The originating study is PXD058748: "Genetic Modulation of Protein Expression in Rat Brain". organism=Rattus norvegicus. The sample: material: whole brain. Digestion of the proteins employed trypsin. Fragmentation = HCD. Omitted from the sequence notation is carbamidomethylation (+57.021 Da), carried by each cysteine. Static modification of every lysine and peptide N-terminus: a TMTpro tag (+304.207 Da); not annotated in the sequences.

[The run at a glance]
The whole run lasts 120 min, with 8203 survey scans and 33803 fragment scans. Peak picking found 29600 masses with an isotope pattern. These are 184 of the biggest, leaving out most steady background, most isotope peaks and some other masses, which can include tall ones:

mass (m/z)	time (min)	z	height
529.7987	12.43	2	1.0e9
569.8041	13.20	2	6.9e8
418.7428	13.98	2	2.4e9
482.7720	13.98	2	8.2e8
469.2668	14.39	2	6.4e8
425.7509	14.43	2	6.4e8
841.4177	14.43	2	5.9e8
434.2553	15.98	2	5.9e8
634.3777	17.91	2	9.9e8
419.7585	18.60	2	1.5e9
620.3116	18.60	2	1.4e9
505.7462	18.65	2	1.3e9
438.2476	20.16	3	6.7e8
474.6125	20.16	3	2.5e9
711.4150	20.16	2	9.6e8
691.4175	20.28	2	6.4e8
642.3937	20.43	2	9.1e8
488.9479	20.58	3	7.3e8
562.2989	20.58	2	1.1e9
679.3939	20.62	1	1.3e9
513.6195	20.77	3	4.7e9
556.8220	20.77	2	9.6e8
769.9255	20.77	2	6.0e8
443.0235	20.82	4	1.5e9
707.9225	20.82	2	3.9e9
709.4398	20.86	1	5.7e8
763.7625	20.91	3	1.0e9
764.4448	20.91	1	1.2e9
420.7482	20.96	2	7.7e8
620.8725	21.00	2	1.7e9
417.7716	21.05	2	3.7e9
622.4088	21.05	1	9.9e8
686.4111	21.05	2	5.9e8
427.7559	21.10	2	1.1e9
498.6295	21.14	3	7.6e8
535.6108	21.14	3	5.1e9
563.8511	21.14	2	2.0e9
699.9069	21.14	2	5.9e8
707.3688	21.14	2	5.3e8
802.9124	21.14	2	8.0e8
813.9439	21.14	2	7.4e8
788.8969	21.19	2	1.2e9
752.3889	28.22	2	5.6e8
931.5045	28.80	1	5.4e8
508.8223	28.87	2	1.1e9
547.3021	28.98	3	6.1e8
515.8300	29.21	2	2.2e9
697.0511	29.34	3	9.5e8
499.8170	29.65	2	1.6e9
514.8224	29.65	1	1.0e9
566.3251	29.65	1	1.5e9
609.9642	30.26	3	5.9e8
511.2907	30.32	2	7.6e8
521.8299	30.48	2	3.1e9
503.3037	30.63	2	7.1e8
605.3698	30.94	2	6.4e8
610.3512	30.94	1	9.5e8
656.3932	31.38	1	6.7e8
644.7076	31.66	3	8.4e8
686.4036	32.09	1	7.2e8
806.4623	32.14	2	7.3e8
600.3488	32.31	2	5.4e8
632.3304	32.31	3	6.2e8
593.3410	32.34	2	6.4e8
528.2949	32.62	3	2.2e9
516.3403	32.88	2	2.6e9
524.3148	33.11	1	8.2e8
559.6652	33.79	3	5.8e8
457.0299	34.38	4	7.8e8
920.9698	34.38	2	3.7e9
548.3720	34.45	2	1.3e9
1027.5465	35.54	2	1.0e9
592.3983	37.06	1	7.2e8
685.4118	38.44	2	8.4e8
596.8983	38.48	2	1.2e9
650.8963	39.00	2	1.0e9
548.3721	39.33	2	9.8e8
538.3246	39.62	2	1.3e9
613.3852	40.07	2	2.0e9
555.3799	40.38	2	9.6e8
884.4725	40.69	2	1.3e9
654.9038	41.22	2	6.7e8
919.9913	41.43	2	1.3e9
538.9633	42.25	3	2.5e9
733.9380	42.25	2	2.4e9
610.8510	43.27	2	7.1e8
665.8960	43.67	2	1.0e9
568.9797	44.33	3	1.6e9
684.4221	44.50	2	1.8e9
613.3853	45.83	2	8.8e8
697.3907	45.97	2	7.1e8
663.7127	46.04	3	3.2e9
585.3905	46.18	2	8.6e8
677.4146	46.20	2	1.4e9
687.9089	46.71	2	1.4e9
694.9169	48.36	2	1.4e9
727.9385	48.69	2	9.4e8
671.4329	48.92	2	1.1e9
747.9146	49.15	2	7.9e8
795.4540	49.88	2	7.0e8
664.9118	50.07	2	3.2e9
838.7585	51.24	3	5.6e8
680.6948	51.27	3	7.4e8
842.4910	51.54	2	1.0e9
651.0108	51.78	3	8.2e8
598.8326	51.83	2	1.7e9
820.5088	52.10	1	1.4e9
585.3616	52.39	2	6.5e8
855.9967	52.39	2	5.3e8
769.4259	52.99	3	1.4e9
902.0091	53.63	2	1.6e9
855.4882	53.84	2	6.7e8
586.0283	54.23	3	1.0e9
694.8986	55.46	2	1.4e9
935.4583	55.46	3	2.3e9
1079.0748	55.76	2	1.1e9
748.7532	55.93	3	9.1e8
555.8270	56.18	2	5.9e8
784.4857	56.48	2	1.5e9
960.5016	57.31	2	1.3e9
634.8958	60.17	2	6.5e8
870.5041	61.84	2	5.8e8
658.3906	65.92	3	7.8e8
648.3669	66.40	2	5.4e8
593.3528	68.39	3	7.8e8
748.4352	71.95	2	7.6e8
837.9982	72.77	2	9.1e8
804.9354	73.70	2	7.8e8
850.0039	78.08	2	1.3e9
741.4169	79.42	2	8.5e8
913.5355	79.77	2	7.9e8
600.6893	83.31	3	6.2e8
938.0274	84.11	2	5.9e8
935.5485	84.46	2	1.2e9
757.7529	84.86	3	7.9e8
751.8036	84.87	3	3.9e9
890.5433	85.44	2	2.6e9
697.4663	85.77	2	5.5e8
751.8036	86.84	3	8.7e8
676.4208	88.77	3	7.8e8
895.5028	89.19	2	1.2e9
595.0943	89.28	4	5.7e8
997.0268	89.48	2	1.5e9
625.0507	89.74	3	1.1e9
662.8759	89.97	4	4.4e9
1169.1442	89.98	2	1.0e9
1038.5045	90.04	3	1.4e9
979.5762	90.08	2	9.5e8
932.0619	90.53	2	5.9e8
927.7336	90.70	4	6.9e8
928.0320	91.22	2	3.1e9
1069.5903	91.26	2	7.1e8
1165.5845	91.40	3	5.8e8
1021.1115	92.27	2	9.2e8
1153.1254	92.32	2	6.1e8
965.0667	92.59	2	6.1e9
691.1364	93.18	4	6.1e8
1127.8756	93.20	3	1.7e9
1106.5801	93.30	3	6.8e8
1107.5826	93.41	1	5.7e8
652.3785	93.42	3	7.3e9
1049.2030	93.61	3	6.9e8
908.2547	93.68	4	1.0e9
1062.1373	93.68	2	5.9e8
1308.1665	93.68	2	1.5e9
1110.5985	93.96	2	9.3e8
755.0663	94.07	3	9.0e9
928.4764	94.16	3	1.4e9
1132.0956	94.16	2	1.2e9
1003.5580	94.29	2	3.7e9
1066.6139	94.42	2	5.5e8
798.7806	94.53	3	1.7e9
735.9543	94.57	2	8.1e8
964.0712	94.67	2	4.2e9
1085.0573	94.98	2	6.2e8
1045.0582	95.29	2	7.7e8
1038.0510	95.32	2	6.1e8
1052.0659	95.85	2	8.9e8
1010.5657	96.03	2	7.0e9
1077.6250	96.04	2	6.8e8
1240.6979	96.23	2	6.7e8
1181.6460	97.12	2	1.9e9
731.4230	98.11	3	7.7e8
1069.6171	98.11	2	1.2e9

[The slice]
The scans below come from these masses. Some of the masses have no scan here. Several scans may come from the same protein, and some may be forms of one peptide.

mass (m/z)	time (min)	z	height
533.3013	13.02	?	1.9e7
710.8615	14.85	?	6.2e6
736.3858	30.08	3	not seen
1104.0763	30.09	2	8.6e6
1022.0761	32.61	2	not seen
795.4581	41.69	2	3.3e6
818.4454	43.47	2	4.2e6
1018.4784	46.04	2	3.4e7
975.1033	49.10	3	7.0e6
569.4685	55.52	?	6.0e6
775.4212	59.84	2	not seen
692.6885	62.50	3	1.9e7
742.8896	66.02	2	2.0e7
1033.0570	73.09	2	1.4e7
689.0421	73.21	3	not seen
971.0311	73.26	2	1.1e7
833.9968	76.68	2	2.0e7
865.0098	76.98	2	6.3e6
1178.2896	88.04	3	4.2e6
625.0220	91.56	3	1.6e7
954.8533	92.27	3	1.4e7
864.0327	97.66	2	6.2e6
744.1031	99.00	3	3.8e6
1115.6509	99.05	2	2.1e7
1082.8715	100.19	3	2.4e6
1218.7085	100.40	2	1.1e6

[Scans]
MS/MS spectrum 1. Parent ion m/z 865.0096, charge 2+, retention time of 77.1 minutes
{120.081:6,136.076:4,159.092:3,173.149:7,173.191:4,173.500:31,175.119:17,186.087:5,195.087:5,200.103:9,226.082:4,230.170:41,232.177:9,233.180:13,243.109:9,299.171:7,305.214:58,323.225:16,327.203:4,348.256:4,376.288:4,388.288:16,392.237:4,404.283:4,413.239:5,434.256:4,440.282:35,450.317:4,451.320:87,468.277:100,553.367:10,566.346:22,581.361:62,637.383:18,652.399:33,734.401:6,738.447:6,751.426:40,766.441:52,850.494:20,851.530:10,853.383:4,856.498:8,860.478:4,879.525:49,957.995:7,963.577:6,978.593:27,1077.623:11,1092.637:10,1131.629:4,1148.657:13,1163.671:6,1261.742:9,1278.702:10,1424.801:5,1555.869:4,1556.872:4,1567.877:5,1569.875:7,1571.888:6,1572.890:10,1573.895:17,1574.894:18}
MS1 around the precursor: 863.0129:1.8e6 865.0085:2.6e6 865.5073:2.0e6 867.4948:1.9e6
Peak labels: {"y1 +K": 451.320, "y2 +D": 566.346, "y3 +A": 637.383, "y4 +N": 751.426, "y5 +V": 850.494, "y6 +L": 963.577, "y7 +N": 1077.623, "y8 +A": 1148.657, "y9 +I": 1261.742, "b1 +Y": 468.277, "b2 +I": 581.361, "b3 +A": 652.399, "b4 +N": 766.441, "b5 +L": 879.525, "b6 +V": 978.593, "b7 +N": 1092.637, "b8 +A": 1163.671, "b9 +D": 1278.702, "y4-NH3": 734.401, "y8-NH3": 1131.629, "a1": 440.282, "a2": 553.367, "a4": 738.447, "a5": 851.530, "parent-NH3++": 856.498, "AN internal": 186.087, "IAN internal": 299.171, "NLV internal": 327.203, "Y immonium": 136.076, "whole tag": 305.214}
Candidate sequences:
  YIANLVNADK, 99%
Protein: Vacuolar protein sorting-associated protein 33B (Vps33b, Q63616)

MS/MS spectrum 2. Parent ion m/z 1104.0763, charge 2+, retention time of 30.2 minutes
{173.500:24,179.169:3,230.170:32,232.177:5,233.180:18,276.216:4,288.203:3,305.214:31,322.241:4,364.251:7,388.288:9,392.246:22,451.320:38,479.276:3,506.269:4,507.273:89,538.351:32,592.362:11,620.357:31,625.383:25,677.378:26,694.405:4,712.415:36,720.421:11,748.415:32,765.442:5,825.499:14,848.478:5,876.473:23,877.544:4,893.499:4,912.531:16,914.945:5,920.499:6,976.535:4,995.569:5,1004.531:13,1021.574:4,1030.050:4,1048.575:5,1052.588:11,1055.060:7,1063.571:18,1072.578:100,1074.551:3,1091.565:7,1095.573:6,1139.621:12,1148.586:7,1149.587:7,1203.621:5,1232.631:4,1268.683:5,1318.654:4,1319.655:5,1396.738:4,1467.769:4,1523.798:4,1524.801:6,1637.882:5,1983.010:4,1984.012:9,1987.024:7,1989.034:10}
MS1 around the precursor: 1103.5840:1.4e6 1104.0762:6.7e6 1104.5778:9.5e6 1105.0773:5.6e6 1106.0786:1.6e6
Peak labels: {"y1 +K": 451.320, "y2 +S": 538.351, "y3 +S": 625.383, "y4 +S": 712.415, "y5 +L": 825.499, "y6 +S": 912.531, "y9 +SGM[Oxidation]": 1203.621, "b1 +S": 392.246, "b2 +D": 507.273, "b3 +I": 620.357, "b4 +G": 677.378, "b5 +A": 748.415, "b6 +Q": 876.473, "b7 +Q": 1004.531, "b8 +S": 1091.565, "b9 +G": 1148.586, "y4-H2O": 694.405, "y7-CH4SO": 995.569, "y8-CH4SO": 1052.588, "y9-CH4SO": 1139.621, "y13-CH4SO": 1523.798, "b11-CH4SO": 1318.654, "a1": 364.251, "a2": 479.276, "a3": 592.362, "a5": 720.421, "a6": 848.478, "a7": 976.535, "a8": 1063.571, "parent-NH3++": 1095.573, "whole tag": 305.214, "b9 M+1": 1149.587, "b11-CH4SO M+1": 1319.655, "y13-CH4SO M+1": 1524.801}
Candidate sequences:
  SDIGAQQSGM[Oxidation]SLSSSK, 99%
Protein: Septin (Septin8, A0A0G2K7G7)

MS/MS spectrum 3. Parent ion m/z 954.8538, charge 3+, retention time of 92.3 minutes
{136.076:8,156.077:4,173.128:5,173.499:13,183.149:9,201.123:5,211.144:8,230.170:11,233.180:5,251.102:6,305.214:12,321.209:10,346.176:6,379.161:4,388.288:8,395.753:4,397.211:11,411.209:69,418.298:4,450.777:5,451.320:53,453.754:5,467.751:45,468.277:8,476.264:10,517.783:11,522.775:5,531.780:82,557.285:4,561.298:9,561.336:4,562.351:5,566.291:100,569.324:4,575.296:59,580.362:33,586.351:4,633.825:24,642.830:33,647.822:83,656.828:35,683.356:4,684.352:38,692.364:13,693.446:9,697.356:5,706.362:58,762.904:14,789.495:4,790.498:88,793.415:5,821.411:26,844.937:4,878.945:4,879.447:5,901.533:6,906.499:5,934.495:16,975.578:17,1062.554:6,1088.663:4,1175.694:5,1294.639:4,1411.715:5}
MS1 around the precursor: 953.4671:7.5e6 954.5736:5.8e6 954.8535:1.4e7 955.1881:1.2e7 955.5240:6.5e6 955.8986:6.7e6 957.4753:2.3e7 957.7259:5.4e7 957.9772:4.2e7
Peak labels: {"y1 +K": 451.320, "y2 +E": 580.362, "y3 +L": 693.446, "y4 +P": 790.498, "y4++": 395.753, "y6 +GQ": 975.578, "y7 +L": 1088.663, "y8 +S": 1175.694, "b1 +Y": 468.277, "b2 +T": 569.324, "b3 +D": 684.352, "b4 +H": 821.411, "b4++": 411.209, "b5 +L": 934.495, "b5++": 467.751, "b6 +Q": 1062.554, "b6++": 531.780, "b7++ +S": 575.296, "b8++ +Y": 656.828, "b9 +V": 1411.715, "b9++": 706.362, "b10++ +I": 762.904, "y2-H2O": 562.351, "y5-NH3": 901.533, "y5-H2O++": 450.777, "b6-H2O++": 522.775, "b7-H2O++": 566.291, "b8-H2O": 1294.639, "b8-H2O++": 647.822, "b9-H2O++": 697.356, "b12-H2O++": 878.945, "a4": 793.415, "a5": 906.499, "SL-CO internal": 173.128, "PL-CO internal": 183.149, "SL internal": 201.123, "PL internal": 211.144, "SY internal": 251.102, "QSY internal": 379.161, "Y immonium": 136.076, "whole tag": 305.214, "b12-H2O++ M+1": 879.447}
Candidate sequences:
  YTDHLQSYVIYSLGQPLEK, 99%
Protein: Exocyst complex component 1 (Exoc1, A0A8I5ZLJ5)

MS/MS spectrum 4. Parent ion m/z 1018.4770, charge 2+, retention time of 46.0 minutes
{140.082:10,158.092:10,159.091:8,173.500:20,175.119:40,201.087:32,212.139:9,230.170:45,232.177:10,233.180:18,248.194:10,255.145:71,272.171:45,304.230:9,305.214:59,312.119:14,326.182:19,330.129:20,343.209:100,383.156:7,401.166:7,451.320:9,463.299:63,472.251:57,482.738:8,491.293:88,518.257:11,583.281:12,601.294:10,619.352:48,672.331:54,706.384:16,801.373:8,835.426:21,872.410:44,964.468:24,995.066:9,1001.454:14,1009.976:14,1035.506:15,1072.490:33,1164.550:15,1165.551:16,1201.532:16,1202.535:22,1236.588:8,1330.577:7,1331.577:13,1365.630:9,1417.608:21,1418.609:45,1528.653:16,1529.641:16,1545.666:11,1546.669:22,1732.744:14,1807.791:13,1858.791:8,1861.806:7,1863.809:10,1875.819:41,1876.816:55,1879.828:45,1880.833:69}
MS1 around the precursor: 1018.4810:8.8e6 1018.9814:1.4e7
Peak labels: {"y1 +R": 175.119, "y2 +P": 272.171, "y3 +A": 343.209, "y4 +E": 472.251, "y5 +E": 601.294, "y6 +A": 672.331, "y7 +E": 801.373, "y8 +A": 872.410, "y9 +E": 1001.454, "y10 +A": 1072.490, "y11 +E": 1201.532, "y12 +E": 1330.577, "y13 +S": 1417.608, "y14 +Q": 1545.666, "b1 +W": 491.293, "b2 +Q": 619.352, "b3 +S": 706.384, "b4 +E": 835.426, "b5 +E": 964.468, "b6 +A": 1035.506, "b7 +E": 1164.550, "y1-NH3": 158.092, "y2-NH3": 255.145, "y3-NH3": 326.182, "y5-H2O": 583.281, "a1": 463.299, "EA internal": 201.087, "EEA-H2O internal": 312.119, "EEA internal": 330.129, "EAEA internal": 401.166, "W immonium": 159.091, "whole tag": 305.214, "b7 M+1": 1165.551, "y11 M+1": 1202.535}
Candidate sequences:
  WQSEEAEAEAEEAPR, 99%
Protein: LIM domain and actin-binding protein 1 (Lima1, F1LR10)

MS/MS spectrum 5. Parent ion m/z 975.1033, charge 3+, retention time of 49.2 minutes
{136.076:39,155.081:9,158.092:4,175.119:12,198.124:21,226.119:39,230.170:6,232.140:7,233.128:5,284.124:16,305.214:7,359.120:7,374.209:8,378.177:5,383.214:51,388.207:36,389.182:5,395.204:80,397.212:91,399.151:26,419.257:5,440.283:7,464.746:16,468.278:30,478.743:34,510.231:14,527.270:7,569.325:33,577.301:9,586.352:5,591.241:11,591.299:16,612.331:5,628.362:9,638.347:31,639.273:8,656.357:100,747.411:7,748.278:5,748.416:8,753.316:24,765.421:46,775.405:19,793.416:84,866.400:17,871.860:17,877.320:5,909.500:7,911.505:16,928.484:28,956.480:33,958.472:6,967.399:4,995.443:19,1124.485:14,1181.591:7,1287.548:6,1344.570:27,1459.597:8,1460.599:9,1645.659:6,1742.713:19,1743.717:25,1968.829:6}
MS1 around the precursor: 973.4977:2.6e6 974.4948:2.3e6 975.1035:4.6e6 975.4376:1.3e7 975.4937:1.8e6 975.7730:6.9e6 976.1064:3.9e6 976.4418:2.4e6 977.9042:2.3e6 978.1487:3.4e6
Peak labels: {"y1 +R": 175.119, "y2 +G": 232.140, "y3 +Y": 395.204, "y4 +D": 510.231, "y5 +E": 639.273, "y6 +N": 753.316, "y7 +I": 866.400, "y8 +E": 995.443, "y9 +E": 1124.485, "y10 +Y": 1287.548, "y11 +G": 1344.570, "y12 +D": 1459.597, "y14 +GE": 1645.659, "y15 +P": 1742.713, "y15++": 871.860, "b1 +Y": 468.278, "b2 +T": 569.325, "b3 +S": 656.357, "b4 +H": 793.416, "b4++": 397.212, "b5 +Y": 956.480, "b5++": 478.743, "b6++ +P": 527.270, "b7 +Q": 1181.591, "b7++": 591.299, "y1-NH3": 158.092, "y3-NH3": 378.177, "b3-H2O": 638.347, "b4-H2O": 775.405, "b4-H2O++": 388.207, "a1": 440.283, "a3": 628.362, "a4": 765.421, "a5": 928.484, "PG internal": 155.081, "PQ-CO internal": 198.124, "PQ internal": 226.119, "PGE internal": 284.124, "NED internal": 359.120, "YPQ internal": 389.182, "PGED internal": 399.151, "Y immonium": 136.076, "whole tag": 305.214, "y12 M+1": 1460.599, "y15 M+1": 1743.717}
Candidate sequences:
  YTSHYPQPGEDGYEEINEDYGR, 99%
Protein: Solute carrier family 35 member G2 (Slc35g2, Q5M7A3)

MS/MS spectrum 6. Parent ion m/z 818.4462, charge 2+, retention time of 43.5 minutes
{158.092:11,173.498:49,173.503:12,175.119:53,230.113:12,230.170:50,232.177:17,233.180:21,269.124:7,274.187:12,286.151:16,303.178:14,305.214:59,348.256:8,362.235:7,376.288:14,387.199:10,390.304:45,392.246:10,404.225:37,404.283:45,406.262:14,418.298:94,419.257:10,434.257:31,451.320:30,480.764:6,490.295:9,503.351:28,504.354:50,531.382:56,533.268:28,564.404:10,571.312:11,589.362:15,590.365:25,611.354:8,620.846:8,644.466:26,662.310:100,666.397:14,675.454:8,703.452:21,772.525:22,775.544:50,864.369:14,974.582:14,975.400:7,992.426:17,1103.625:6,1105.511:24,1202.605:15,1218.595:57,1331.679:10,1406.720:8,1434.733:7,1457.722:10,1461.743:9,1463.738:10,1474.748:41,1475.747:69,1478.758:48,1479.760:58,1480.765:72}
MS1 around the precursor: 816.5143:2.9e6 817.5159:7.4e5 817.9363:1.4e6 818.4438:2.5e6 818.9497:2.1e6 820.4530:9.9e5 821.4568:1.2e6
Peak labels: {"y1 +R": 175.119, "y2 +Q": 303.178, "y3 +T": 404.225, "y4 +E": 533.268, "y5 +E": 662.310, "y7 +SD": 864.369, "y8 +Q": 992.426, "y9 +I": 1105.511, "y10 +L": 1218.595, "b1 +I": 418.298, "b2 +L": 531.382, "b3 +I": 644.466, "b4 +Q": 772.525, "b6 +SD": 974.582, "b7 +E": 1103.625, "y1-NH3": 158.092, "y2-NH3": 286.151, "y3-NH3": 387.199, "y8-NH3": 975.400, "a1": 390.304, "whole tag": 305.214}
Candidate sequences:
  ILIQSDEETQR, 99%
Protein: Uracil phosphoribosyltransferase homolog (Uprt, A0A8I6G3Q5)

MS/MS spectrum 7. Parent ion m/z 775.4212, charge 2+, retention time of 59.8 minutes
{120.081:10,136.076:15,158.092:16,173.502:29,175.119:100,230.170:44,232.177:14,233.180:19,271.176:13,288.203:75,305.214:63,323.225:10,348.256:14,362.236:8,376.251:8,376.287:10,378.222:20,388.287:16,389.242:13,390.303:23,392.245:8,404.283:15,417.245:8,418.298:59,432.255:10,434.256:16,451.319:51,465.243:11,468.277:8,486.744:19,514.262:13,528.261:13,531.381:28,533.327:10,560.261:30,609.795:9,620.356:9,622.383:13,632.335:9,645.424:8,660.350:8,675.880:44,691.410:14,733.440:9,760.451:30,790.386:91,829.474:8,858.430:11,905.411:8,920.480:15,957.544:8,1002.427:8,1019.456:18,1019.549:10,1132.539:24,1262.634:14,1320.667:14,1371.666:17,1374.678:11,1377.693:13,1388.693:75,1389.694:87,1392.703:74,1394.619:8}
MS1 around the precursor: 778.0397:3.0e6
Peak labels: {"y1 +R": 175.119, "y2 +L": 288.203, "y3 +E": 417.245, "y6 +CVN": 790.386, "y7 +D": 905.411, "y8 +N": 1019.456, "y9 +I": 1132.539, "b1 +L": 418.298, "b2 +I": 531.381, "b3 +N": 645.424, "b4 +D": 760.451, "b5 +C": 920.480, "b6 +V": 1019.549, "b8 +NE": 1262.634, "y1-NH3": 158.092, "y2-NH3": 271.176, "y4-NH3": 514.262, "y8-NH3": 1002.427, "a1": 390.303, "whole tag": 305.214}
Candidate sequences:
  LINDCVNELR, 99%
Protein: Trafficking kinesin-binding protein 2 (Trak2, Q8R2H7)

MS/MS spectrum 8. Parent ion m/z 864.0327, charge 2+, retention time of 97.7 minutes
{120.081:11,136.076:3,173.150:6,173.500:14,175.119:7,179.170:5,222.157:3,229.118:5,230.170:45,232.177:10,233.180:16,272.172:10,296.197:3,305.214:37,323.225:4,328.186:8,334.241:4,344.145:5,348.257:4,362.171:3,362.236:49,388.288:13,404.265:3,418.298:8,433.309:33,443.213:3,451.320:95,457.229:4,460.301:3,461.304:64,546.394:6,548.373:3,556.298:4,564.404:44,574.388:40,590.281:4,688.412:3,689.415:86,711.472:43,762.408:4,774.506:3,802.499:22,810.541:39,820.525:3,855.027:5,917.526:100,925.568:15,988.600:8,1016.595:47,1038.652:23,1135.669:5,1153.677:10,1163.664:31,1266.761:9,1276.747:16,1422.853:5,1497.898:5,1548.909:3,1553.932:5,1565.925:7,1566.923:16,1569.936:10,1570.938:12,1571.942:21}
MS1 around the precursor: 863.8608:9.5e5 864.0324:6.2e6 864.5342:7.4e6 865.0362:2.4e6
Peak labels: {"y1 +K": 451.320, "y2 +L": 564.404, "y3 +F": 711.472, "y4 +V": 810.541, "y5 +D": 925.568, "y6 +L": 1038.652, "y7 +D": 1153.677, "y8 +I": 1266.761, "b1 +G": 362.236, "b2 +V": 461.304, "b3 +I": 574.388, "b4 +D": 689.415, "b5 +L": 802.499, "b6 +D": 917.526, "b7 +V": 1016.595, "b8 +F": 1163.664, "b9 +L": 1276.747, "y7-H2O": 1135.669, "a1": 334.241, "a2": 433.309, "a3": 546.394, "a5": 774.506, "a7": 988.600, "parent-H2O++": 855.027, "ID internal": 229.118, "VID internal": 328.186, "DLD internal": 344.145, "DVF internal": 362.171, "DLDV internal": 443.213, "IDLD internal": 457.229, "F immonium": 120.081, "whole tag": 305.214}
Candidate sequences:
  GVIDLDVFLK, 99%
Protein: Tumor susceptibility gene 101 protein (Tsg101, Q6IRE4)

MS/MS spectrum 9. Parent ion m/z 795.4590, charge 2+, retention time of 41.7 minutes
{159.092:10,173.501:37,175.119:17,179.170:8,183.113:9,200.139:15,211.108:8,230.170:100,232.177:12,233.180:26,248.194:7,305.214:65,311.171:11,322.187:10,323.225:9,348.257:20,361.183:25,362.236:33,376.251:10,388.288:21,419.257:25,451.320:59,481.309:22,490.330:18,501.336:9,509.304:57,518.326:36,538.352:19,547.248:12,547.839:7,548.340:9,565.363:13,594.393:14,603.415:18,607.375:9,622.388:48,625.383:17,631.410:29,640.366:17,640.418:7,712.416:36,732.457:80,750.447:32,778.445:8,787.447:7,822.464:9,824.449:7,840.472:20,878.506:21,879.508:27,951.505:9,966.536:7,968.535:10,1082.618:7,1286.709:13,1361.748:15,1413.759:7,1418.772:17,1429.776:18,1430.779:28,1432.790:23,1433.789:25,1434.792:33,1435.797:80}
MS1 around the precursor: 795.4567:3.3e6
Peak labels: {"y1 +K": 451.320, "y2 +S": 538.352, "y3 +S": 625.383, "y4 +S": 712.416, "y5 +Q": 840.472, "y6 +Q": 968.535, "b1 +G": 362.236, "b2 +F": 509.304, "b3 +L": 622.388, "b4 +Q": 750.447, "b5 +Q": 878.506, "y3-H2O": 607.375, "y5-H2O": 822.464, "y6-NH3": 951.505, "a2": 481.309, "a3": 594.393, "whole tag": 305.214}
Candidate sequences:
  GFLQQSSSK, 99%
Protein: Sodium-coupled neutral amino acid transporter 3 (Slc38a3, Q9JHZ9)

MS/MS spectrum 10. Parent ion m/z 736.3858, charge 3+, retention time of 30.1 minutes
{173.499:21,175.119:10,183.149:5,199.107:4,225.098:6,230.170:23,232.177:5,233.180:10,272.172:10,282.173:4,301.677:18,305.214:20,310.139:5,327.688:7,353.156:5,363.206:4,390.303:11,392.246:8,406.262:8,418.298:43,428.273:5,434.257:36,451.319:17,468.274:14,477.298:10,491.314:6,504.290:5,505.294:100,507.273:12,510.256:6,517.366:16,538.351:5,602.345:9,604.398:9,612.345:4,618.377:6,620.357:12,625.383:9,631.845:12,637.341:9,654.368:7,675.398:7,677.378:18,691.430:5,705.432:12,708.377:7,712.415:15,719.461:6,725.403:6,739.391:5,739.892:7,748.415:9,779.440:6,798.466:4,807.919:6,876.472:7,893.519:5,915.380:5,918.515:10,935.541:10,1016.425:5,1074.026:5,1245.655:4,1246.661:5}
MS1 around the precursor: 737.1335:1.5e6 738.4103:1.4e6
Same neutral mass as scan 2, at another charge and at about the same time. Recurring here: scan 2's b3, b4, b5, b6, y1, y2, y3 and y4.
Peak labels: {"y1 +K": 451.319, "y2 +S": 538.351, "y3 +S": 625.383, "y4 +S": 712.415, "b1 +S": 392.246, "b2 +D": 507.273, "b3 +I": 620.357, "b4 +G": 677.378, "b5 +A": 748.415, "b6 +Q": 876.472, "b3-H2O": 602.345, "whole tag": 305.214}
Candidate sequences:
  SDIGAQQSGM[Oxidation]SLSSSK, 99%
Protein: Septin (Septin8, A0A0G2K7G7)

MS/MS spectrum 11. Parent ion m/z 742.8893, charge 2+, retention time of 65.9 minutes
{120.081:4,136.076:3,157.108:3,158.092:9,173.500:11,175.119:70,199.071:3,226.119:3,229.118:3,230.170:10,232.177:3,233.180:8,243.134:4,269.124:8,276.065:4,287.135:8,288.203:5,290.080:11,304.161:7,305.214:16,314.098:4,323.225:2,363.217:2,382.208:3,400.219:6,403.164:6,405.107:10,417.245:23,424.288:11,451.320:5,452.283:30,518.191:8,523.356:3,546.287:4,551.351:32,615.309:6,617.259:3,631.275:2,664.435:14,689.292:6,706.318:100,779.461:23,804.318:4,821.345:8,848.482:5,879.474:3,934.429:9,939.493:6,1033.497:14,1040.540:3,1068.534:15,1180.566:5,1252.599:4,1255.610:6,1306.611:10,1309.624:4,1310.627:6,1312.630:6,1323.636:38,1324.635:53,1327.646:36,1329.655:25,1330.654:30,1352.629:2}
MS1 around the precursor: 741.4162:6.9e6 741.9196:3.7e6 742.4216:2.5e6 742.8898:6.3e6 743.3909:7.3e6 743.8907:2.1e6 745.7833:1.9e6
Peak labels: {"y1 +R": 175.119, "y2 +E": 304.161, "y3 +I": 417.245, "y4 +E": 546.287, "y5 +C": 706.318, "y6 +D": 821.345, "y7 +I": 934.429, "y8 +V": 1033.497, "b1 +F": 452.283, "b2 +V": 551.351, "b3 +I": 664.435, "b4 +D": 779.461, "b5 +C": 939.493, "b6 +E": 1068.534, "y1-H2O": 157.108, "y1-NH3": 158.092, "y2-NH3": 287.135, "y3-NH3": 400.219, "y5-NH3": 689.292, "y6-NH3": 804.318, "a1": 424.288, "a2": 523.356, "a6": 1040.540, "ID internal": 229.118, "EI internal": 243.134, "DC internal": 276.065, "CE internal": 290.080, "CEI internal": 403.164, "DCE internal": 405.107, "IDCE internal": 518.191, "F immonium": 120.081, "whole tag": 305.214}
Candidate sequences:
  FVIDCEIER, 99%
Protein: Glutamate receptor 4 (Gria4, P19493)

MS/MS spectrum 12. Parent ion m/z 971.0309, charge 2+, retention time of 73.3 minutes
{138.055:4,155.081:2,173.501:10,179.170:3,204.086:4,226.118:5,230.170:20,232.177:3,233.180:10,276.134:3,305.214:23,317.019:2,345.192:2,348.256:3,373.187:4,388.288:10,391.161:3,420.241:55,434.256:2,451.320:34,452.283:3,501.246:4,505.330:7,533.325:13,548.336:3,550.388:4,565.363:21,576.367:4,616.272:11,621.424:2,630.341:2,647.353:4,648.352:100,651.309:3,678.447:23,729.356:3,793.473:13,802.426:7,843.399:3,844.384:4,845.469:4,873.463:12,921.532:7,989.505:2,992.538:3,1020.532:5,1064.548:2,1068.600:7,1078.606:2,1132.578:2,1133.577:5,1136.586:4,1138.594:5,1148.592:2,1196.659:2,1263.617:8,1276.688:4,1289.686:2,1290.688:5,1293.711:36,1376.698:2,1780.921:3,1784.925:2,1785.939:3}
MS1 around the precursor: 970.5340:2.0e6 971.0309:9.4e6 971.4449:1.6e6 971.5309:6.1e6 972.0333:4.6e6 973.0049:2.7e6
Peak labels: {"y1 +K": 451.320, "y2 +N": 565.363, "y3 +L": 678.447, "y4 +D": 793.473, "y5 +Q": 921.532, "y6 +F": 1068.600, "y8 +GA": 1196.659, "y9 +P": 1293.711, "y9++": 647.353, "b1 +D": 420.241, "b2 +I": 533.325, "b3 +D": 648.352, "b5 +PG": 802.426, "b6 +A": 873.463, "b7 +F": 1020.532, "b8 +Q": 1148.592, "b9 +D": 1263.617, "b10 +L": 1376.698, "y2-NH3": 548.336, "y9-NH3": 1276.688, "b3-H2O": 630.341, "a2": 505.330, "a6": 845.469, "a7": 992.538, "PG internal": 155.081, "PGA internal": 226.118, "FQ internal": 276.134, "PGAF internal": 373.187, "FQD internal": 391.161, "PGAFQ internal": 501.246, "PGAFQD internal": 616.272, "whole tag": 305.214}
Candidate sequences:
  DIDPGAFQDLNK, 99%
Protein: SLIT and NTRK-like family, member 1 (Slitrk1, D3Z8D8)

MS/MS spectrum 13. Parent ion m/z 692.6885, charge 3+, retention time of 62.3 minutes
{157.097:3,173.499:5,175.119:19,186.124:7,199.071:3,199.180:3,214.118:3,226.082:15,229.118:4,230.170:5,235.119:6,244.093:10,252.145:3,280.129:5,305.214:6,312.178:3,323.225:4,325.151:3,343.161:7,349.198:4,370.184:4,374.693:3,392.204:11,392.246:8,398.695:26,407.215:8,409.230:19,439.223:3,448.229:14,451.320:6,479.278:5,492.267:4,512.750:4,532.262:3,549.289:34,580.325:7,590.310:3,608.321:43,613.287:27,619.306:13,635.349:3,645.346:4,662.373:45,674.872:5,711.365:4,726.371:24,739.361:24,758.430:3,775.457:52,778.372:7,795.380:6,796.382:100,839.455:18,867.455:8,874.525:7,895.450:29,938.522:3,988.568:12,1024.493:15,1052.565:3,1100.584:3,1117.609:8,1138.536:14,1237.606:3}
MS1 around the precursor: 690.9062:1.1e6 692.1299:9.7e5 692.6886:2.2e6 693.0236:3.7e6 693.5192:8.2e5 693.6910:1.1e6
Peak labels: {"y1 +R": 175.119, "y2 +H": 312.178, "y3 +P": 409.230, "y5 +GM[Oxidation]": 613.287, "y6 +L": 726.371, "y7 +I": 839.455, "y8 +V": 938.522, "y9 +N": 1052.565, "b1 +S": 392.246, "b2 +S": 479.278, "b3 +E": 608.321, "b4 +M": 739.361, "b5 +G": 796.382, "b6 +V": 895.450, "b7 +E": 1024.493, "b8 +N": 1138.536, "b9 +V": 1237.606, "y3-NH3": 392.204, "y4-CH4SO": 492.267, "y5-CH4SO": 549.289, "y6-CH4SO": 662.373, "y7-CH4SO": 775.457, "y8-CH4SO": 874.525, "y9-CH4SO": 988.568, "y10-CH4SO": 1117.609, "b3-H2O": 590.310, "b5-H2O": 778.372, "a3": 580.325, "a4": 711.365, "a6": 867.455, "GV internal": 157.097, "NV-CO internal": 186.124, "NV internal": 214.118, "EN-H2O internal": 226.082, "VE internal": 229.118, "PH internal": 235.119, "EN internal": 244.093, "VEN-H2O internal": 325.151, "VEN internal": 343.161, "whole tag": 305.214}
Candidate sequences:
  SSEMGVENVILGM[Oxidation]PHR, 99%
Protein: 2-oxoglutarate dehydrogenase-like, mitochondrial (Ogdhl, D3ZQD3)

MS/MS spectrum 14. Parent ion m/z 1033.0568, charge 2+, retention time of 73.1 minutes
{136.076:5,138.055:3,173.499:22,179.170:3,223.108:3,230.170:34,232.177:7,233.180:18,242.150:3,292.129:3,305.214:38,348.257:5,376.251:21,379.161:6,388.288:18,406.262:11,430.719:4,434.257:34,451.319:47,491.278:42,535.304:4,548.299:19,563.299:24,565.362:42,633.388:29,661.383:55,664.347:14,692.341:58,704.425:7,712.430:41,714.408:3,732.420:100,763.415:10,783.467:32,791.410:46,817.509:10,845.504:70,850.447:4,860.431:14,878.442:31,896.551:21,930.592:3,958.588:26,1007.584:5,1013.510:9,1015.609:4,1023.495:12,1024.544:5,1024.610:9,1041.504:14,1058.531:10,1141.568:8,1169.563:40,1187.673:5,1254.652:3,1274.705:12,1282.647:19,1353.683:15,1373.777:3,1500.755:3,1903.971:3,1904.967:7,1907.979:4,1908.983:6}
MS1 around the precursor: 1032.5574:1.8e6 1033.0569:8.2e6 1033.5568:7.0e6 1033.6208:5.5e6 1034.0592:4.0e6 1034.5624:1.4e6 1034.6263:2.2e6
Peak labels: {"y1 +K": 451.319, "y2 +N": 565.362, "y3 +F": 712.430, "y4 +A": 783.467, "y5 +L": 896.551, "y6 +Q": 1024.610, "y7 +Y": 1187.673, "y8 +S": 1274.705, "y9 +V": 1373.777, "b1 +E": 434.257, "b2 +E": 563.299, "b3 +E": 692.341, "b4 +V": 791.410, "b5 +S": 878.442, "b6 +Y": 1041.504, "b7 +Q": 1169.563, "b8 +L": 1282.647, "b9 +A": 1353.683, "b10 +F": 1500.755, "y6-NH3": 1007.584, "b5-H2O": 860.431, "b6-H2O": 1023.495, "a1": 406.262, "a2": 535.304, "a3": 664.347, "a4": 763.415, "a5": 850.447, "a6": 1013.510, "a7": 1141.568, "a8": 1254.652, "parent-NH3++": 1024.544, "QL internal": 242.150, "YQ internal": 292.129, "SYQ internal": 379.161, "Y immonium": 136.076, "whole tag": 305.214}
Candidate sequences:
  EEEVSYQLAFNK, 99%
Protein: Exocyst complex component 1 (Exoc1, A0A8I5ZLJ5)

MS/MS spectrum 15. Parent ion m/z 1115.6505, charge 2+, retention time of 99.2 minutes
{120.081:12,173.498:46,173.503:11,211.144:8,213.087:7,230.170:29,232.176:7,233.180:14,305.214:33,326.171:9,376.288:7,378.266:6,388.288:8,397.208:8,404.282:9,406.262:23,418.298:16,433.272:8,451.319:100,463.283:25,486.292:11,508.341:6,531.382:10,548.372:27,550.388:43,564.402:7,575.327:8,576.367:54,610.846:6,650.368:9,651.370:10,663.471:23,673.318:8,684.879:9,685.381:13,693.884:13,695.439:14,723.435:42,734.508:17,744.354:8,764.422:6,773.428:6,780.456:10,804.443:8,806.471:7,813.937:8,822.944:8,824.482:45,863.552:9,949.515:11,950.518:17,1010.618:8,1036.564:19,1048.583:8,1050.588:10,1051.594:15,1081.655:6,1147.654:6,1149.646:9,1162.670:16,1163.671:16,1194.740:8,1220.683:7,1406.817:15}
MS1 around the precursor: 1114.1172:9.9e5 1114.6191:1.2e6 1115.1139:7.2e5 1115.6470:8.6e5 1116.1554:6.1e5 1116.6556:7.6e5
Peak labels: {"y1 +K": 451.319, "y2 +V": 550.388, "y3 +I": 663.471, "y4 +A": 734.508, "y5 +E": 863.552, "y6 +F": 1010.618, "y7 +A": 1081.655, "y8 +L": 1194.740, "y10 +PD": 1406.817, "b1 +T": 406.262, "b2 +G": 463.283, "b3 +L": 576.367, "b4 +F": 723.435, "b5 +T": 824.482, "b7 +PD": 1036.564, "b8 +L": 1149.646, "b9 +A": 1220.683, "b5-H2O": 806.471, "a1": 378.266, "a3": 548.372, "a4": 695.439, "PD internal": 213.087, "PDL internal": 326.171, "PDLA internal": 397.208, "PDLAFE internal": 673.318, "F immonium": 120.081, "whole tag": 305.214}
Candidate sequences:
  TGLFTPDLAFEAIVK, 99%
Protein: Dynamin-2 (Dnm2, P39052)

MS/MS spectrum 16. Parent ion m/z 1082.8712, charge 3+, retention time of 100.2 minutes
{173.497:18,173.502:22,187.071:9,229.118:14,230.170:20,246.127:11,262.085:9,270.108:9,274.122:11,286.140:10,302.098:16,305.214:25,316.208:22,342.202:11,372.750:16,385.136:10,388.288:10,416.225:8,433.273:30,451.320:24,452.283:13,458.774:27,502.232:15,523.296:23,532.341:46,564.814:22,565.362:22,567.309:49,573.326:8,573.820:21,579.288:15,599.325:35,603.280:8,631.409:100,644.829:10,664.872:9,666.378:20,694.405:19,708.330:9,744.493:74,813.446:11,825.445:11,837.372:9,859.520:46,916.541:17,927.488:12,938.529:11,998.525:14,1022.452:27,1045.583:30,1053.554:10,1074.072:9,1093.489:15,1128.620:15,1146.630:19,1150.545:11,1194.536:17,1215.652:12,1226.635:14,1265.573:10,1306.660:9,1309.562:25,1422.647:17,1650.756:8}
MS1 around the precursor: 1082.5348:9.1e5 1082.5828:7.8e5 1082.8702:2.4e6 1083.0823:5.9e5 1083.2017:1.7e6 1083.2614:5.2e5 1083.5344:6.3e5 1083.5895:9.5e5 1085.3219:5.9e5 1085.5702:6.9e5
Peak labels: {"y21++": 1194.536, "b1 +Q": 433.273, "b2 +V": 532.341, "b3 +V": 631.409, "b4 +I": 744.493, "b5 +D": 859.520, "b6 +G": 916.541, "b7 +E": 1045.583, "b8 +T": 1146.630, "b9 +C": 1306.660, "y4-CH4SO": 416.225, "y5-CH4SO": 579.288, "y6-CH4SO": 708.330, "y7-CH4SO": 837.372, "y9-CH4SO": 1022.452, "y10-CH4SO": 1093.489, "y12-CH4SO": 1309.562, "y13-CH4SO": 1422.647, "y15-CH4SO": 1650.756, "b8-H2O": 1128.620, "IDG internal": 286.140, "DGE internal": 302.098, "LLD internal": 342.202, "CLLD internal": 502.232, "whole tag": 305.214}
Candidate sequences:
  QVVIDGETCLLDILDTAGQEEYSAM[Oxidation]R, 90%
Protein: GTPase KRas (Kras, P08644) (or a close relative)

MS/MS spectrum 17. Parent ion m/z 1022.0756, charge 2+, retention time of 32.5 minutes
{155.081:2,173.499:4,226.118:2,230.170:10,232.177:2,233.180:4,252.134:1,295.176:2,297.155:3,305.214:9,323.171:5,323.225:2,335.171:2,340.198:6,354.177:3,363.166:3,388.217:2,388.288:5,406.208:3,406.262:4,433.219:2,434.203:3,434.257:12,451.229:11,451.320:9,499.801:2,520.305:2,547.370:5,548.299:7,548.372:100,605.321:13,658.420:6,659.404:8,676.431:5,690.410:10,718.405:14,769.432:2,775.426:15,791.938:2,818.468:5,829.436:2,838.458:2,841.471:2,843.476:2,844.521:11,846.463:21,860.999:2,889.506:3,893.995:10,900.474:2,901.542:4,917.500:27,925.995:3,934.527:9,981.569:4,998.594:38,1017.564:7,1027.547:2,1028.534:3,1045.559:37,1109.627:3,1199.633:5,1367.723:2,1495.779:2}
Peak labels: {"y1 +K": 451.320, "y2 +P": 548.372, "y3 +Q": 676.431, "y5 +PA": 844.521, "y6 +G": 901.542, "y7 +P": 998.594, "y7++": 499.801, "b1 +E": 434.257, "b2 +N": 548.299, "b3 +G": 605.321, "b4 +L": 718.405, "b5 +G": 775.426, "b6 +A": 846.463, "b7 +A": 917.500, "b8 +Q": 1045.559, "b10 +PG": 1199.633, "b12 +PA": 1367.723, "b13 +Q": 1495.779, "y3-H2O": 658.420, "y3-NH3": 659.404, "y7-NH3": 981.569, "y8-NH3": 1109.627, "b6-NH3": 829.436, "b7-NH3": 900.474, "b8-H2O": 1027.547, "b8-NH3": 1028.534, "a1": 406.262, "a2": 520.305, "a4": 690.410, "a6": 818.468, "a7": 889.506, "a8": 1017.564, "PG internal": 155.081, "QP internal": 226.118, "PGP internal": 252.134, "AQP internal": 297.155, "PGPA internal": 323.171, "AQPG internal": 354.177, "PGPAQ internal": 451.229, "whole tag": 305.214}
Candidate sequences:
  ENGLGAAQPGPAQPK, 99%
Protein: Spire-type actin nucleation factor 1 (Spire1, A0A0G2JZR0)

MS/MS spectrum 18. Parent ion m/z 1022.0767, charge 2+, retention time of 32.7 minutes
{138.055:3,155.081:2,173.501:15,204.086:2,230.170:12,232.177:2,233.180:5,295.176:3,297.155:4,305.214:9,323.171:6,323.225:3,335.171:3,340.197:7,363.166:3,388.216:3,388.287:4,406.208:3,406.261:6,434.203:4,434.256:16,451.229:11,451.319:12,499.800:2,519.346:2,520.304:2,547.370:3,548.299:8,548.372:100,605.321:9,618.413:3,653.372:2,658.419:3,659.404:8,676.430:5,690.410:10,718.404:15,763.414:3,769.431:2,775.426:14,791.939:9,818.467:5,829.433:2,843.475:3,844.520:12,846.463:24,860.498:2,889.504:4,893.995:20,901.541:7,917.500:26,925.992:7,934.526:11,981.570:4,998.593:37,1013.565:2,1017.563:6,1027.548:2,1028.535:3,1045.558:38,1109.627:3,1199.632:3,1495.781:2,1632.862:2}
Same precursor as scan 17 and at about the same time. Recurring here: scan 17's b13, y1, y2, y3, y5, y6, y7 and y7++.
Peak labels: {"y1 +K": 451.319, "y2 +P": 548.372, "y3 +Q": 676.430, "y5 +PA": 844.520, "y6 +G": 901.541, "y7 +P": 998.593, "y7++": 499.800, "b1 +E": 434.256, "b2 +N": 548.299, "b3 +G": 605.321, "b4 +L": 718.404, "b5 +G": 775.426, "b6 +A": 846.463, "b7 +A": 917.500, "b8 +Q": 1045.558, "b10 +PG": 1199.632, "b13 +PAQ": 1495.781, "y3-H2O": 658.419, "y3-NH3": 659.404, "y7-NH3": 981.570, "y8-NH3": 1109.627, "b6-NH3": 829.433, "b8-H2O": 1027.548, "b8-NH3": 1028.535, "a1": 406.261, "a2": 520.304, "a4": 690.410, "a6": 818.467, "a7": 889.504, "a8": 1017.563, "parent-NH3++": 1013.565, "PG internal": 155.081, "AQP internal": 297.155, "PGPA internal": 323.171, "PGPAQ internal": 451.229, "whole tag": 305.214}
Candidate sequences:
  ENGLGAAQPGPAQPK, 99%
Protein: Spire-type actin nucleation factor 1 (Spire1, A0A0G2JZR0)

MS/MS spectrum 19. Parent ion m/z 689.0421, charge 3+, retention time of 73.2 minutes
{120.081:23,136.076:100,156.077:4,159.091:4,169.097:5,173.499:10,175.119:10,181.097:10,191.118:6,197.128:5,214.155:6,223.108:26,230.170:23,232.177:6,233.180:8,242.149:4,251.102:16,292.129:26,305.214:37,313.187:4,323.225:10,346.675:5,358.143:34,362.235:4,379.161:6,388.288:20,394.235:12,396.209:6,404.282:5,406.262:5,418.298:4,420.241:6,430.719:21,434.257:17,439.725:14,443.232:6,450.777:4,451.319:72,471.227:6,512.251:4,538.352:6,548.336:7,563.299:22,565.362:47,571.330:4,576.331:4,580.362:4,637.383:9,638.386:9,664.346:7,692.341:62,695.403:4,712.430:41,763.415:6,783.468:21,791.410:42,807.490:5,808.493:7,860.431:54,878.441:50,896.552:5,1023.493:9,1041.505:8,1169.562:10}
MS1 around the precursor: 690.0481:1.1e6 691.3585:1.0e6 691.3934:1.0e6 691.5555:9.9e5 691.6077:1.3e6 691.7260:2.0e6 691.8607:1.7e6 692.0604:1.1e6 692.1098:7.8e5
Same neutral mass as scan 14, at another charge and at about the same time. Recurring here: scan 14's b5, b6, b7, y1, y2, y3, y4 and y5.
Peak labels: {"y1 +K": 451.319, "y2 +N": 565.362, "y3 +F": 712.430, "y4 +A": 783.468, "y5 +L": 896.552, "b1 +E": 434.257, "b2 +E": 563.299, "b3 +E": 692.341, "b4 +V": 791.410, "b5 +S": 878.441, "b6 +Y": 1041.505, "b7 +Q": 1169.562, "y2-NH3": 548.336, "y3-NH3": 695.403, "b5-H2O": 860.431, "b6-H2O": 1023.493, "a1": 406.262, "a3": 664.346, "a4": 763.415, "QL-CO internal": 214.155, "SY-CO internal": 223.108, "QL internal": 242.149, "SY internal": 251.102, "YQ internal": 292.129, "QLA internal": 313.187, "SYQ internal": 379.161, "F immonium": 120.081, "Y immonium": 136.076, "whole tag": 305.214}
Candidate sequences:
  EEEVSYQLAFNK, 99%
Protein: Exocyst complex component 1 (Exoc1, A0A8I5ZLJ5)

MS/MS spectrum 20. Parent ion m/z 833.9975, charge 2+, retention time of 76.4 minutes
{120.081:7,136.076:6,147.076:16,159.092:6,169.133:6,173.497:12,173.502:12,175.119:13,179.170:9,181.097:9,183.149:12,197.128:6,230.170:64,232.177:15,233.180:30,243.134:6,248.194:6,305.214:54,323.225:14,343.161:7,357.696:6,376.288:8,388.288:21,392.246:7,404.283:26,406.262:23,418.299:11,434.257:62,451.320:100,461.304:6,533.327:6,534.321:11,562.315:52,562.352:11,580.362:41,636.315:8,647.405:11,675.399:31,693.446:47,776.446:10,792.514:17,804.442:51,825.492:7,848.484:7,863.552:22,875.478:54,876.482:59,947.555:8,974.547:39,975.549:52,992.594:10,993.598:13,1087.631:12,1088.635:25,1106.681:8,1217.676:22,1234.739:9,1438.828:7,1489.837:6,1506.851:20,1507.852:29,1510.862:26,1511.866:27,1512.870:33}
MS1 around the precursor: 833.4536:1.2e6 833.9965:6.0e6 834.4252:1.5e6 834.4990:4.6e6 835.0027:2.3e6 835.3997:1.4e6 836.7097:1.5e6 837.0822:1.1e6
Peak labels: {"y1 +K": 451.320, "y2 +E": 580.362, "y3 +L": 693.446, "y4 +V": 792.514, "y5 +A": 863.552, "y6 +E": 992.594, "b1 +E": 434.257, "b2 +Q": 562.315, "b3 +L": 675.399, "b4 +E": 804.442, "b5 +A": 875.478, "b6 +V": 974.547, "b7 +L": 1087.631, "y2-H2O": 562.352, "a1": 406.262, "a2": 534.321, "a3": 647.405, "a4": 776.446, "LE internal": 243.134, "whole tag": 305.214, "b5 M+1": 876.482, "y6 M+1": 993.598}
Candidate sequences:
  EQLEAVLEK, 99%
Protein: Transmembrane protein 94 (Tmem94, A0A8I6AA40)

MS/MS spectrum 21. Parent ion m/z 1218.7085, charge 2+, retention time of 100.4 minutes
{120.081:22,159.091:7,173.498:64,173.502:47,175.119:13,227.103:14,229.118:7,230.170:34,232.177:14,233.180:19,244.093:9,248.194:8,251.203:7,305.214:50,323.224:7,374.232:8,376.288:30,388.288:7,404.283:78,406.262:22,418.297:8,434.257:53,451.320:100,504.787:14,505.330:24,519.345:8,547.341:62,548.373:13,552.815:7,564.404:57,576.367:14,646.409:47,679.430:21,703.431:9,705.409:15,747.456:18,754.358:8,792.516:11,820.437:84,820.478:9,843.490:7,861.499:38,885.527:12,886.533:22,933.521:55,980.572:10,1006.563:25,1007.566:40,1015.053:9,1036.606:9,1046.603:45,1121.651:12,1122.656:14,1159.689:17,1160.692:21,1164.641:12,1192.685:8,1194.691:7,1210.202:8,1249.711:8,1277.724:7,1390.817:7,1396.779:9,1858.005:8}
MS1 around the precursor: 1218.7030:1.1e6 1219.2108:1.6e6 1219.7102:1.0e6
Peak labels: {"y1 +K": 451.320, "y2 +I": 564.404, "y3 +D": 679.430, "y4 +L": 792.516, "y7 +ENE": 1164.641, "y8 +I": 1277.724, "y9 +L": 1390.817, "b1 +V": 404.283, "b2 +T": 505.330, "b3 +A": 576.367, "b4 +E": 705.409, "b5 +D": 820.437, "b6 +L": 933.521, "b7 +I": 1046.603, "b8 +L": 1159.689, "a1": 376.288, "a3": 548.373, "parent-NH3++": 1210.202, "DL internal": 229.118, "EN internal": 244.093, "whole tag": 305.214, "b8 M+1": 1160.692}
Candidate sequences:
  VTAEDLILIENELDIK, 99%
Protein: Large ribosomal subunit protein bL21m (Mrpl21, A0A8I5ZYV7)

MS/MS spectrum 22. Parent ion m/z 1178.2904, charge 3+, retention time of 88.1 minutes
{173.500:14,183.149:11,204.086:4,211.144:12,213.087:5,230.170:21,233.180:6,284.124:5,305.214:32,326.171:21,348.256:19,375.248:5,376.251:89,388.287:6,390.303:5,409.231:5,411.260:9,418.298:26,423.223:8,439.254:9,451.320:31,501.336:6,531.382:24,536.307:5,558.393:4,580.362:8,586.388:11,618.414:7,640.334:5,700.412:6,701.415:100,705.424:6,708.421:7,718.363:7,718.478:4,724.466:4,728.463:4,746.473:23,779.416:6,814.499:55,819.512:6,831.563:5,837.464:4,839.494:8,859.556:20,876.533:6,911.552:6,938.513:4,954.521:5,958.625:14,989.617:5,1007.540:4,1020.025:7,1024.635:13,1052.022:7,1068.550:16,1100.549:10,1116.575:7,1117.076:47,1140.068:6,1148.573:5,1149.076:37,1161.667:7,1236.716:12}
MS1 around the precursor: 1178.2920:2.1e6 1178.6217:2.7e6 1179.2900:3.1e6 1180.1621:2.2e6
Peak labels: {"y1 +K": 451.320, "y2 +E": 580.362, "y3 +Q": 708.421, "y4 +E": 837.464, "y5 +T": 938.513, "y12++": 1052.022, "y13++ +P": 1100.549, "y14++ +P": 1149.076, "b1 +A": 376.251, "b3 +PL": 586.388, "b4 +D": 701.415, "b5 +I": 814.499, "b6 +P": 911.552, "b7 +I": 1024.635, "b9 +PD": 1236.716, "y12-CH4SO++": 1020.025, "y13-CH4SO++": 1068.550, "y14-CH4SO++": 1117.076, "y14-H2O++": 1140.068, "a1": 348.256, "a3": 558.393, "PL-CO internal": 183.149, "PL internal": 211.144, "PD internal": 213.087, "PLD internal": 326.171, "PIPD internal": 423.223, "PLDI internal": 439.254, "PLDIP internal": 536.307, "PPPK internal": 724.466, "PPPKD internal": 839.494, "PPPKDD internal": 954.521, "whole tag": 305.214}
Candidate sequences:
  APLDIPIPDPPPKDDEM[Oxidation]ETEQEK, 99%
Protein: Proteasome activator complex subunit 2 (Psme2, Q63798)

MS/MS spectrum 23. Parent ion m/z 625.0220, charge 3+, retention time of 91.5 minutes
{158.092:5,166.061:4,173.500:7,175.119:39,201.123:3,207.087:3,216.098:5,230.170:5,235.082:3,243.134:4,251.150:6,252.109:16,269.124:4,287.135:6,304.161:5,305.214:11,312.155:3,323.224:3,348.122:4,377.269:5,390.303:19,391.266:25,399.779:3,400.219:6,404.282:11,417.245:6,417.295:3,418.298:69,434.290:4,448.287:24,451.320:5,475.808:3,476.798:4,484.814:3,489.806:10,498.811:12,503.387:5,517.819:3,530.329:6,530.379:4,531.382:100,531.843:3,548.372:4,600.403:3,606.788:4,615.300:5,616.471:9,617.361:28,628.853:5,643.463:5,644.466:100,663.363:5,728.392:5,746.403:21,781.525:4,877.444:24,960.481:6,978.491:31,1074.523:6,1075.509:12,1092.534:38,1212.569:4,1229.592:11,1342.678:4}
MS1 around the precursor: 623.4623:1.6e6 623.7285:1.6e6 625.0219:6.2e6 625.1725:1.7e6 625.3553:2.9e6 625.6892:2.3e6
Peak labels: {"y1 +R": 175.119, "y2 +E": 304.161, "y3 +L": 417.245, "y4 +L": 530.329, "y5 +S": 617.361, "y6 +E": 746.403, "y7 +M": 877.444, "y8 +T": 978.491, "y9 +N": 1092.534, "y10 +H": 1229.592, "y10++": 615.300, "y11 +L": 1342.678, "b1 +I": 418.298, "b2 +I": 531.382, "b3 +L": 644.466, "b4 +H": 781.525, "b4++": 391.266, "b5++ +N": 448.287, "b6++ +T": 498.811, "b8++ +ME": 628.853, "y1-NH3": 158.092, "y2-NH3": 287.135, "y3-NH3": 400.219, "y8-H2O": 960.481, "y9-H2O": 1074.523, "y9-NH3": 1075.509, "y10-NH3": 1212.569, "y10-NH3++": 606.788, "b6-H2O++": 489.806, "b9-H2O++": 663.363, "a1": 390.303, "a2": 503.387, "a3": 616.471, "SL internal": 201.123, "NT internal": 216.098, "LE internal": 243.134, "LH internal": 251.150, "HN internal": 252.109, "MES internal": 348.122, "whole tag": 305.214}
Candidate sequences:
  IILHNTMESLLER, 99%
Protein: Synaptobrevin homolog YKT6 (Ykt6, Q5EGY4)

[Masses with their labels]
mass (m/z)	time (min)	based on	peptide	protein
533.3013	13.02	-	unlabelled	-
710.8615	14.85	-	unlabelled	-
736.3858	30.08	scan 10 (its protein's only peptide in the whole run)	SDIGAQQSGM[Oxidation]SLSSSK	Septin8 (rests on one peptide)
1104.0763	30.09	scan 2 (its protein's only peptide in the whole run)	SDIGAQQSGM[Oxidation]SLSSSK	Septin8 (rests on one peptide)
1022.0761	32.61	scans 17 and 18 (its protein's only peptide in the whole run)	ENGLGAAQPGPAQPK	Spire1 (rests on one peptide)
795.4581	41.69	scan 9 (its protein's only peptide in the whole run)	GFLQQSSSK	Slc38a3 (rests on one peptide)
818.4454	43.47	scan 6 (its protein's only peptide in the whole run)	ILIQSDEETQR	Uprt (rests on one peptide)
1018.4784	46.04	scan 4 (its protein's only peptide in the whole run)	WQSEEAEAEAEEAPR	Lima1 (rests on one peptide)
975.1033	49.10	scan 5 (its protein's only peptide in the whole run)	YTSHYPQPGEDGYEEINEDYGR	Slc35g2 (rests on one peptide)
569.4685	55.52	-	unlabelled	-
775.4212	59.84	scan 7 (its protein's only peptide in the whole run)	LINDCVNELR	Trak2 (rests on one peptide)
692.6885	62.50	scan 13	SSEMGVENVILGM[Oxidation]PHR	Ogdhl
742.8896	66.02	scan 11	FVIDCEIER	Gria4
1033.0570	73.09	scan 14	EEEVSYQLAFNK	Exoc1
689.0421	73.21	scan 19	EEEVSYQLAFNK	Exoc1
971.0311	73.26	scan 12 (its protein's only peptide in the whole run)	DIDPGAFQDLNK	Slitrk1 (rests on one peptide)
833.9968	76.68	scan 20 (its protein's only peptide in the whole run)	EQLEAVLEK	Tmem94 (rests on one peptide)
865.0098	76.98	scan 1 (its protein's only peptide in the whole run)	YIANLVNADK	Vps33b (rests on one peptide)
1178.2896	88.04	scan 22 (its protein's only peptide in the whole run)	APLDIPIPDPPPKDDEM[Oxidation]ETEQEK	Psme2 (rests on one peptide)
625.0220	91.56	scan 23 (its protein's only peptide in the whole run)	IILHNTMESLLER	Ykt6 (rests on one peptide)
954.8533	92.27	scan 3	YTDHLQSYVIYSLGQPLEK	Exoc1
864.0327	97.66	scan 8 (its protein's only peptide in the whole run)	GVIDLDVFLK	Tsg101 (rests on one peptide)
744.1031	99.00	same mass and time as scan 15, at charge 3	TGLFTPDLAFEAIVK	Dnm2
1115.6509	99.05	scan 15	TGLFTPDLAFEAIVK	Dnm2
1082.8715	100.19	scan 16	QVVIDGETCLLDILDTAGQEEYSAM[Oxidation]R	Kras (or a close relative)
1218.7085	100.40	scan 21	VTAEDLILIENELDIK	Mrpl21

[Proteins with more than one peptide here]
- Scans 3, 14 and 19: 2 peptides of Exocyst complex component 1 (Exoc1, A0A8I5ZLJ5). These scans cover residues 784-802 and 820-831 of its 919 residues.